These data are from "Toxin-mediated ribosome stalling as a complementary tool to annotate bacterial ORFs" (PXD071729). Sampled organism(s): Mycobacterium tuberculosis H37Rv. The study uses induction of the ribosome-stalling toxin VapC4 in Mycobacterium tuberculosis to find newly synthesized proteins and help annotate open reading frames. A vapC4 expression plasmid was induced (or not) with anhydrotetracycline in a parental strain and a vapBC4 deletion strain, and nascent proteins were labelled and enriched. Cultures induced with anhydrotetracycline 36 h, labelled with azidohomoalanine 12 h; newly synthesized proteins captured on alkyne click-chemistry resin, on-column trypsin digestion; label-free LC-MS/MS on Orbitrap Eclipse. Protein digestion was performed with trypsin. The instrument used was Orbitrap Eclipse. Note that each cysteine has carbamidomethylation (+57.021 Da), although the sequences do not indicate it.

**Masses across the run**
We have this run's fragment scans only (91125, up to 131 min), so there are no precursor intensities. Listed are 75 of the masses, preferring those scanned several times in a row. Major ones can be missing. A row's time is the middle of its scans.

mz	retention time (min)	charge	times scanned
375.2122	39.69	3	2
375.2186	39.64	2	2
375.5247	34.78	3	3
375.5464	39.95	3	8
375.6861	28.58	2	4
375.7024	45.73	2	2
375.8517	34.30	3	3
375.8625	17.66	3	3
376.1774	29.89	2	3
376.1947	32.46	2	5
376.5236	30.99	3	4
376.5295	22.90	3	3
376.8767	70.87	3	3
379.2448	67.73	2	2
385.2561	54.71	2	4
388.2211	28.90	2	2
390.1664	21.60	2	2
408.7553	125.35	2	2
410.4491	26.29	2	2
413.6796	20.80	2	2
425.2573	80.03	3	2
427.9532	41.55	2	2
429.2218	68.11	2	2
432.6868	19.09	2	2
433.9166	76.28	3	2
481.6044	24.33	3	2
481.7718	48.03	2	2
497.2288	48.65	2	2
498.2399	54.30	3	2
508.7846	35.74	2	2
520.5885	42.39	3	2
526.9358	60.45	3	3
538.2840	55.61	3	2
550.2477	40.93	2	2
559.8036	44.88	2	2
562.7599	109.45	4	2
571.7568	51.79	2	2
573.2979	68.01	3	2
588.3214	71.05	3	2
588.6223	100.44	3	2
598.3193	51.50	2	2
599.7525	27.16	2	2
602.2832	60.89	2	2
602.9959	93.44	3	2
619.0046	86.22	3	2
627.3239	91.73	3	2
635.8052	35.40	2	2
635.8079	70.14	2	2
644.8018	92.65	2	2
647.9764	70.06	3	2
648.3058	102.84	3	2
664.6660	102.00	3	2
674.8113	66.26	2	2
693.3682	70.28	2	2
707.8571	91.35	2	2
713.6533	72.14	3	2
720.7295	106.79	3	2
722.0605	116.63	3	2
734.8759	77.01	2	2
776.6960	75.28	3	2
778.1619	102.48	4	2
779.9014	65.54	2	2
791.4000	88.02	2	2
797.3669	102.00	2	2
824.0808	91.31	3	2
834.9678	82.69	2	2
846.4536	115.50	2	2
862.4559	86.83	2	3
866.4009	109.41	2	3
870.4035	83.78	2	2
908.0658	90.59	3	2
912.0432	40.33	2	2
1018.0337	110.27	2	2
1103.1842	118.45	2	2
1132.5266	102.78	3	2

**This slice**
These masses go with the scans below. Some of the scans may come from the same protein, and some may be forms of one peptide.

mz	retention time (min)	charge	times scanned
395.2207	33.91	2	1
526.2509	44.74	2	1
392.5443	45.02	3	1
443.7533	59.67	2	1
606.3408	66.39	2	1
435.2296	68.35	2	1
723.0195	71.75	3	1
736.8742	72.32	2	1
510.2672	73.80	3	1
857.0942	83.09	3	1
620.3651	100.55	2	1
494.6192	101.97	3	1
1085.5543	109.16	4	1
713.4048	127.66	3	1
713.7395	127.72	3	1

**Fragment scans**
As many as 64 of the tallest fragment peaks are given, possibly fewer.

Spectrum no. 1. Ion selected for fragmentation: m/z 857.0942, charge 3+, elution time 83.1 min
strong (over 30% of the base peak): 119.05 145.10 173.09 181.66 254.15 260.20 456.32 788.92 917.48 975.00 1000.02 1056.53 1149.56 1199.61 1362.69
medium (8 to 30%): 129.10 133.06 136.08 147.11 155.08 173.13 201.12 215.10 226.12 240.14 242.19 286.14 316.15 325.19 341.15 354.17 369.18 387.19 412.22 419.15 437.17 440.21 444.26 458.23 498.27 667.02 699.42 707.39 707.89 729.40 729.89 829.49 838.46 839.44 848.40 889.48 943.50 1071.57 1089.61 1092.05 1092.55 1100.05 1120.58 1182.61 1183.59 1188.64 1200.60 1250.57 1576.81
Explained peaks:
m/z 129.10: y1-H2O
m/z 136.08: imm(Y)
m/z 145.10: a2
m/z 147.11: y1
m/z 155.08: b2-H2O
m/z 173.09: b2
m/z 173.13: int. TV-CO
m/z 201.12: int. TV
m/z 215.10: int. VD
m/z 242.19: y2-H2O
m/z 254.15: b3-H2O
m/z 260.20: y2
m/z 286.14: int. VDA
m/z 316.15: int. TVD
m/z 369.18: b4-H2O
m/z 387.19: b4
m/z 437.17: int. YDGT
m/z 440.21: b5-H2O
m/z 456.32: y4
m/z 458.23: b5
m/z 788.92: y13^2
m/z 838.46: y14^2
m/z 917.48: y16^2
m/z 943.50: y8
m/z 975.00: y17^2
m/z 1056.53: y18^2
m/z 1071.57: y9
m/z 1092.05: y19^2
m/z 1092.55: y19^2 iso1
m/z 1149.56: y20^2
m/z 1182.61: y10-NH3
m/z 1199.61: y10
m/z 1362.69: y11
m/z 1576.81: y13
Likeliest peptide: ATVDAYDGTVTLYQQDEKDPVLK, probability 99%

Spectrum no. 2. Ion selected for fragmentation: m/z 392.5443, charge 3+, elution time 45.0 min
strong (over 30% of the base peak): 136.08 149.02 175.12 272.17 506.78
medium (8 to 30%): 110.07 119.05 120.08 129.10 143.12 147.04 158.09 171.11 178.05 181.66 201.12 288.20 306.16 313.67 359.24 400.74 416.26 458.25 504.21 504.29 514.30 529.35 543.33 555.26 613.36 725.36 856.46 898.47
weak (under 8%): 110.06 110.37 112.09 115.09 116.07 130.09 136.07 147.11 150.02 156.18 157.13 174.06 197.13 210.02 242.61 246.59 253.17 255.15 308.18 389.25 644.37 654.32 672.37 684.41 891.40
Explained peaks:
m/z 112.09: imm(R-NH3)
m/z 136.08: imm(Y)
m/z 143.12: int. AV-CO
m/z 158.09: y1-NH3
m/z 171.11: int. AV
m/z 175.12: y1
m/z 288.20: y2
m/z 359.24: y3
m/z 400.74: y7^2
m/z 458.25: y8^2
m/z 506.78: y9^2
m/z 529.35: y5
m/z 644.37: y6
m/z 654.32: int. PDRDAV
m/z 898.47: y8-NH3
Likeliest peptide: YPDRDAVALR, probability 99%

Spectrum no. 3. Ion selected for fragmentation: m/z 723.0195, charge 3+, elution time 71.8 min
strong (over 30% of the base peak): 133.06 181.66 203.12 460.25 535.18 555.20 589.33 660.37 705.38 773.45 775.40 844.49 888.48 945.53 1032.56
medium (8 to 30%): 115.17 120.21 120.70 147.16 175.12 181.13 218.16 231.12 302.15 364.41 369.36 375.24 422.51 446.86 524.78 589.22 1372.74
Explained peaks:
m/z 175.12: y1
m/z 203.12: a2
m/z 231.12: b2
m/z 302.15: b3
m/z 460.25: y4
m/z 660.37: y6
m/z 775.40: y7
m/z 888.48: y8
Likeliest peptide: MVASTSAFGANQNIDTVPTSR, probability 90%
Probable co-eluting peptide: LGNQSTALADVSIR (2+, m/z 722.89): y3 375.24, y5 589.33, y7 773.45, y8 844.49, y9 945.53, y10 1032.56

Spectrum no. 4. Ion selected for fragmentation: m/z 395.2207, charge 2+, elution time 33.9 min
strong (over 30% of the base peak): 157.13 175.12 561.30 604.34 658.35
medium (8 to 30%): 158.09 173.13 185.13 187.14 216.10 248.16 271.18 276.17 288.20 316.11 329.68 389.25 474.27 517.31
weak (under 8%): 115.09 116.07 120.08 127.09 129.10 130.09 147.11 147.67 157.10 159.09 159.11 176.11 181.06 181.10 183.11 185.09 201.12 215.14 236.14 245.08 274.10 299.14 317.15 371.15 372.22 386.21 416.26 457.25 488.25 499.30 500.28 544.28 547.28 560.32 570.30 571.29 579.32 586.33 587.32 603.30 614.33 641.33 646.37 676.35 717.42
Explained peaks:
m/z 129.10: y1-H2O
m/z 130.09: y1-NH3
m/z 147.11: y1
m/z 201.12: a2
m/z 248.16: y2
m/z 329.68: y6-H2O^2
m/z 386.21: p-H2O^2
m/z 658.35: y6-H2O
m/z 676.35: y6
Likeliest peptide: LDEAITK, probability 60%; LDEALTK, probability 30%
These differ only by I and L, which have the same mass.

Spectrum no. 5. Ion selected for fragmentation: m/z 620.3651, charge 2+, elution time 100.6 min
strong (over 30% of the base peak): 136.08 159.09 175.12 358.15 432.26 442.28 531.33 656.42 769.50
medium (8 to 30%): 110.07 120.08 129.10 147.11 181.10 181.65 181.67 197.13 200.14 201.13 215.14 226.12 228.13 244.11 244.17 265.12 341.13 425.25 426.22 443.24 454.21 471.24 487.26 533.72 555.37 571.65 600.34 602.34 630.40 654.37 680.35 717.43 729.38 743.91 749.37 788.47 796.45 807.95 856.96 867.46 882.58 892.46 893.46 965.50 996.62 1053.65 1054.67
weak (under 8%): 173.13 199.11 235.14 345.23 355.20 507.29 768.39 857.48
Explained peaks:
m/z 159.09: imm(W)
m/z 175.12: y1
m/z 197.13: int. PV
m/z 200.14: int. NL-CO
m/z 215.14: int. LT
m/z 228.13: int. NL
m/z 244.11: b2
m/z 341.13: b3-NH3
m/z 345.23: y3
m/z 358.15: b3
m/z 425.25: y4-NH3
m/z 442.28: y4
m/z 454.21: b4-NH3
m/z 471.24: b4
m/z 555.37: y5
m/z 656.42: y6
m/z 769.50: y7
m/z 882.58: y8
m/z 996.62: y9
m/z 1053.65: y10
Likeliest peptide: WGNLLTLPVAR, probability 99%

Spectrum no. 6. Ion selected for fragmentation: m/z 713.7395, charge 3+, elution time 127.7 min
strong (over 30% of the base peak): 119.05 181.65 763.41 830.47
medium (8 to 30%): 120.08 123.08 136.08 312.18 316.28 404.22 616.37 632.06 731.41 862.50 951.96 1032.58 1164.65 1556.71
Explained peaks:
m/z 136.08: imm(Y)
m/z 404.22: y4
m/z 616.37: y6
m/z 731.41: y7
m/z 763.41: b7
m/z 830.47: y8
m/z 1032.58: b10
Likeliest peptide: HVLVANEVLGYIVDIVGATR as its M+1 isotope, probability 90%

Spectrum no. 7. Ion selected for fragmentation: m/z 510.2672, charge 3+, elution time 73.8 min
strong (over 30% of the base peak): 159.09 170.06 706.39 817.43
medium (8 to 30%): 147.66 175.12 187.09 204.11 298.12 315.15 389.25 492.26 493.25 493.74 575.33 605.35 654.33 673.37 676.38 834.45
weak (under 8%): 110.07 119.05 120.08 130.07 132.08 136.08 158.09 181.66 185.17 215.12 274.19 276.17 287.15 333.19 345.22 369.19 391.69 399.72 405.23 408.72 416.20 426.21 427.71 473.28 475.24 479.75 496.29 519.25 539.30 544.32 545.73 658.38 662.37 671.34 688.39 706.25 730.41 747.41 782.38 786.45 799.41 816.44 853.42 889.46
Explained peaks:
m/z 158.09: y1-NH3
m/z 159.09: imm(W)
m/z 175.12: y1
m/z 276.17: y2
m/z 369.19: b3
m/z 389.25: y3
m/z 391.69: b7^2
m/z 426.21: b4
m/z 539.30: b5
m/z 575.33: y4
m/z 654.33: b6
m/z 676.38: y5
m/z 747.41: y6
m/z 782.38: b7
m/z 853.42: b8
Likeliest peptide: RPDGLDQATWLTR, probability 99%
Probable co-eluting peptide: WQTLSMVR (2+, m/z 510.77): y2 274.19, b2 315.15, y3 405.23, y4 492.26, y5 605.35, y6 706.39, y7 834.45

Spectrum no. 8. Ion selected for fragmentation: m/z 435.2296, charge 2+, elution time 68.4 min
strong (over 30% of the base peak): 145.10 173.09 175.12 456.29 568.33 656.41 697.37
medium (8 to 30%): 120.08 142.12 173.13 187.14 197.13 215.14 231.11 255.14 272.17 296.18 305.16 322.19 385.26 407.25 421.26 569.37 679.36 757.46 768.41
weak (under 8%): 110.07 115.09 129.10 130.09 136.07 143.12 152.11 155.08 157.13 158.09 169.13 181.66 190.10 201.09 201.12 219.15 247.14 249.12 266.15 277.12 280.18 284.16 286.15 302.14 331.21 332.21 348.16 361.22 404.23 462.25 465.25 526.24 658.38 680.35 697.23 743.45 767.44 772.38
Explained peaks:
m/z 120.08: imm(F)
m/z 145.10: a2
m/z 155.08: b2-H2O
m/z 158.09: y1-NH3
m/z 173.09: b2
m/z 175.12: y1
m/z 201.09: int. AE
m/z 219.15: int. FV-CO
m/z 247.14: int. FV
m/z 249.12: int. EF-CO
m/z 277.12: int. EF
m/z 302.14: b3
m/z 305.16: y2-NH3
m/z 322.19: y2
m/z 348.16: int. AEF
m/z 404.23: y3-NH3
m/z 421.26: y3
m/z 568.33: y4
m/z 679.36: y5-H2O
m/z 697.37: y5
m/z 768.41: y6
Likeliest peptide: TAEFVFR, probability 99%

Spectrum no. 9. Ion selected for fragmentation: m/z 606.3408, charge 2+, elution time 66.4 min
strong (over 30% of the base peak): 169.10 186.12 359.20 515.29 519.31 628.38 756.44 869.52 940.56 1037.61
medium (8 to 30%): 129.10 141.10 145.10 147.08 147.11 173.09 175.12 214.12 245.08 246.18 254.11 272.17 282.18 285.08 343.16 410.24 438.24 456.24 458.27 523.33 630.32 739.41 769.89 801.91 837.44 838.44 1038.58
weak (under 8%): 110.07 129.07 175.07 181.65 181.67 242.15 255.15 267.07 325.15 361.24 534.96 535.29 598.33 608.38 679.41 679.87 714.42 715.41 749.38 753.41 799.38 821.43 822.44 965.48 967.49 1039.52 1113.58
Explained peaks:
m/z 141.10: int. PA-CO
m/z 147.08: a2
m/z 169.10: int. PA
m/z 175.07: b2
m/z 175.12: y1
m/z 242.15: int. LQ
m/z 254.11: b3-H2O
m/z 255.15: y2-NH3
m/z 272.17: y2
m/z 282.18: int. PAL
m/z 325.15: b4-H2O
m/z 343.16: b4
m/z 359.20: y3
m/z 410.24: int. PALQ
m/z 438.24: b5-H2O
m/z 456.24: b5
m/z 458.27: y4
m/z 515.29: y5
m/z 519.31: y10^2
m/z 523.33: int. PALQL
m/z 628.38: y6
m/z 739.41: y7-NH3
m/z 756.44: y7
m/z 869.52: y8
m/z 940.56: y9
m/z 1037.61: y10
Likeliest peptide: SSPALQLGVSPR, probability 99%

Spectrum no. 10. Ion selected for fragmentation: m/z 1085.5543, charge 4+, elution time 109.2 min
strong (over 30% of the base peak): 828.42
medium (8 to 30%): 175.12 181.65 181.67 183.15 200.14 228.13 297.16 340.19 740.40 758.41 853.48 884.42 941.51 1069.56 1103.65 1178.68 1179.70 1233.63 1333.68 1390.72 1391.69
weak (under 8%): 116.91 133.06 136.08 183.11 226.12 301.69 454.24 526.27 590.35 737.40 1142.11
Explained peaks:
m/z 136.08: imm(Y)
m/z 175.12: y1
m/z 200.14: a2
m/z 228.13: b2
m/z 297.16: b3-H2O
m/z 340.19: int. PIE
m/z 526.27: b10^2
m/z 828.42: y7
m/z 941.51: y8
m/z 1069.56: y9
m/z 1333.68: y11
m/z 1390.72: y12
Likeliest peptide: QVSVEGEPKPLPNPFIVAATQNPIEYEGTYQLPEAQLDR as its M+1 isotope, probability 55%; something unlisted, probability 45%

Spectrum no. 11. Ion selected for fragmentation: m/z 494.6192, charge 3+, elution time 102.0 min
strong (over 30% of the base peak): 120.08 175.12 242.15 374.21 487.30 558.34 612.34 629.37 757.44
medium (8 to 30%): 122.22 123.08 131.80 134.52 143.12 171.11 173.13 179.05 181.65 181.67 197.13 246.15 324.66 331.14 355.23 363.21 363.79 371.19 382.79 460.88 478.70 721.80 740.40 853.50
Explained peaks:
m/z 143.12: a2
m/z 171.11: b2
m/z 175.12: y1
m/z 242.15: b3
m/z 246.15: y2
m/z 355.23: b4
m/z 371.19: int. LQE
m/z 374.21: y4
m/z 487.30: y5
m/z 558.34: y6
m/z 612.34: b6
m/z 629.37: y7
m/z 740.40: y8-NH3
m/z 757.44: y8
m/z 853.50: y9-NH3
Likeliest peptide: VAALQEIQAAIGAAR, probability 99%

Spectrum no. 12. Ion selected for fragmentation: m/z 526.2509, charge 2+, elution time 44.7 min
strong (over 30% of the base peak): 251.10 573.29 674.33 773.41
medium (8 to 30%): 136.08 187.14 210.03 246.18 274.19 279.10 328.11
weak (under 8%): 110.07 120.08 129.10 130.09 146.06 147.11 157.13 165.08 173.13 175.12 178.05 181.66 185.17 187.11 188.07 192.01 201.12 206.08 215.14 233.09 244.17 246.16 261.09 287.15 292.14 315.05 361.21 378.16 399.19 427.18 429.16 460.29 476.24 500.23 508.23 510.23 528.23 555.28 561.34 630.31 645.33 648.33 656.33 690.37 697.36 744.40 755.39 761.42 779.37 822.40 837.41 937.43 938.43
Explained peaks:
m/z 129.10: y1-H2O
m/z 130.09: y1-NH3
m/z 136.08: imm(Y)
m/z 147.11: y1
m/z 173.13: int. VT-CO
m/z 201.12: int. VT
m/z 246.18: y2
m/z 251.10: a2
m/z 261.09: b2-H2O
m/z 279.10: b2
m/z 287.15: y5^2
m/z 328.11: int. PDD
m/z 361.21: y3
m/z 378.16: b3
m/z 427.18: int. PDDV
m/z 429.16: int. TPDD
m/z 476.24: y4
m/z 555.28: y5-H2O
m/z 573.29: y5
m/z 656.33: y6-H2O
m/z 674.33: y6
m/z 755.39: y7-H2O
m/z 773.41: y7
Likeliest peptide: DYVTPDDVK, probability 99%

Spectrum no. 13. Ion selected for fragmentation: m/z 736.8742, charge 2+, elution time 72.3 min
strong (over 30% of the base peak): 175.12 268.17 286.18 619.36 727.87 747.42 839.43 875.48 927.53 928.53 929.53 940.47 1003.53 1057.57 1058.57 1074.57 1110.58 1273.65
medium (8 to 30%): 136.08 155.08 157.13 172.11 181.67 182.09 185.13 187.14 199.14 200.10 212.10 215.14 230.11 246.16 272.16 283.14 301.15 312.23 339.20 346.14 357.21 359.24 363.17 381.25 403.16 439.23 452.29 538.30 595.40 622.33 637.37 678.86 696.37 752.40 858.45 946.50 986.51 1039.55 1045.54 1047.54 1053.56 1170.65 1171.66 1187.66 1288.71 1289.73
Explained peaks:
m/z 136.08: imm(Y)
m/z 172.11: a2
m/z 175.12: y1
m/z 182.09: b2-H2O
m/z 200.10: b2
m/z 272.16: int. GLT
m/z 346.14: b3-NH3
m/z 363.17: b3
m/z 403.16: b4-NH3
m/z 439.23: y3
m/z 538.30: y4
m/z 619.36: y5-H2O
m/z 637.37: y5
m/z 727.87: p-H2O^2
m/z 839.43: y7
m/z 940.47: y8
m/z 1053.56: y9
m/z 1110.58: y10
m/z 1273.65: y11
Likeliest peptide: QAYGLTSDVVTYR, probability 99%

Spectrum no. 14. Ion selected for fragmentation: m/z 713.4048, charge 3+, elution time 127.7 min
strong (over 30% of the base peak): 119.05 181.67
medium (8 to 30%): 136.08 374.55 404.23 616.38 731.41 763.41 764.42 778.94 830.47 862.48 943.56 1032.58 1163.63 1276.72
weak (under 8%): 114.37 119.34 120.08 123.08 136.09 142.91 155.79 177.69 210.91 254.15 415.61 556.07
Explained peaks:
m/z 136.08: imm(Y)
m/z 404.23: y4
m/z 616.38: y6
m/z 731.41: y7
m/z 763.41: b7
m/z 830.47: y8
m/z 862.48: b8
m/z 943.56: y9
m/z 1032.58: b10
m/z 1163.63: y11
m/z 1276.72: y12
Likeliest peptide: HVLVANEVLGYIVDIVGATR, probability 90%

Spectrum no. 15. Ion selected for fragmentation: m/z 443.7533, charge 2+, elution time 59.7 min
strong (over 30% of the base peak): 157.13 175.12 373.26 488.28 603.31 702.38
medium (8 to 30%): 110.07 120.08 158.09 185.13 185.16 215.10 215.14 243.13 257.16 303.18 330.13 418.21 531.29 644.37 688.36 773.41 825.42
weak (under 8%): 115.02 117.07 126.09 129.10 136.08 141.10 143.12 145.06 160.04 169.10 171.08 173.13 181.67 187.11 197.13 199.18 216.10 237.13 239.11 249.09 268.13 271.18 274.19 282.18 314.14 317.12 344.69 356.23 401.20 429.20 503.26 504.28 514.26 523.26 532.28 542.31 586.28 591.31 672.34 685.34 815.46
Explained peaks:
m/z 157.13: a2
m/z 158.09: y1-NH3
m/z 175.12: y1
m/z 185.13: b2
m/z 187.11: int. VD-CO
m/z 215.10: int. VD
m/z 257.16: y2-NH3
m/z 274.19: y2
m/z 330.13: int. VDD
m/z 356.23: y3-NH3
m/z 373.26: y3
m/z 429.20: int. VDDV
m/z 488.28: y4
m/z 586.28: y5-NH3
m/z 603.31: y5
m/z 702.38: y6
m/z 815.46: y7
Likeliest peptide: ALVDDVVR, probability 99%

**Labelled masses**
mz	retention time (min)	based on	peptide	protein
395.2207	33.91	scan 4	LDEAITK (I or L uncertain)	Rv3193c
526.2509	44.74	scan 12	DYVTPDDVK	moxR2
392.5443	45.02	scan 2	YPDRDAVALR	hisC
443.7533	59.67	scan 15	ALVDDVVR	hisC
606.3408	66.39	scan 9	SSPALQLGVSPR	moxR2
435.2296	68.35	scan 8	TAEFVFR	moxR2
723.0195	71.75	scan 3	MVASTSAFGANQNIDTVPTSR	Uncharacterized protein (O07755)
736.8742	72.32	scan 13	QAYGLTSDVVTYR	Rv3193c
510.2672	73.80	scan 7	RPDGLDQATWLTR	Uncharacterized protein (O07755)
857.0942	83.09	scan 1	ATVDAYDGTVTLYQQDEKDPVLK	Rv3193c
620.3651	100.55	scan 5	WGNLLTLPVAR	Rv3193c
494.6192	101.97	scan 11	VAALQEIQAAIGAAR	Rv3193c
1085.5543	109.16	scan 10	QVSVEGEPKPLPNPFIVAATQNPIEYEGTYQLPEAQLDR as its M+1 isotope (uncertain)	moxR2, if the peptide is right
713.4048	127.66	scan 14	HVLVANEVLGYIVDIVGATR	moxR2
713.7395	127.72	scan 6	HVLVANEVLGYIVDIVGATR as its M+1 isotope	moxR2

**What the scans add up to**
- Scans 1, 4, 5, 11 and 13: 5 peptides of UPF0182 protein Rv3193c (Rv3193c, P9WFL3). These scans cover residues 333-345, 650-672, 833-843, 949-963 and 981-987 of its 992 residues.
- Scans 2 and 15: 2 peptides of Histidinol-phosphate aminotransferase (hisC, P9WML7). These scans cover residues 48-55 and 67-76 of its 380 residues.
- Scans 3 and 7: 2 peptides of Uncharacterized protein (Rv1874, O07755). These scans cover residues 118-130 and 199-219 of its 228 residues.
- Scans 6, 8, 9, 12 and 14: 4 peptides of Probable methanol dehydrogenase transcriptional regulatory protein MoxR2 (moxR2, I6YGX9). These scans cover residues 132-138, 261-292 and 311-319 of its 358 residues. Scan 10 may belong here too.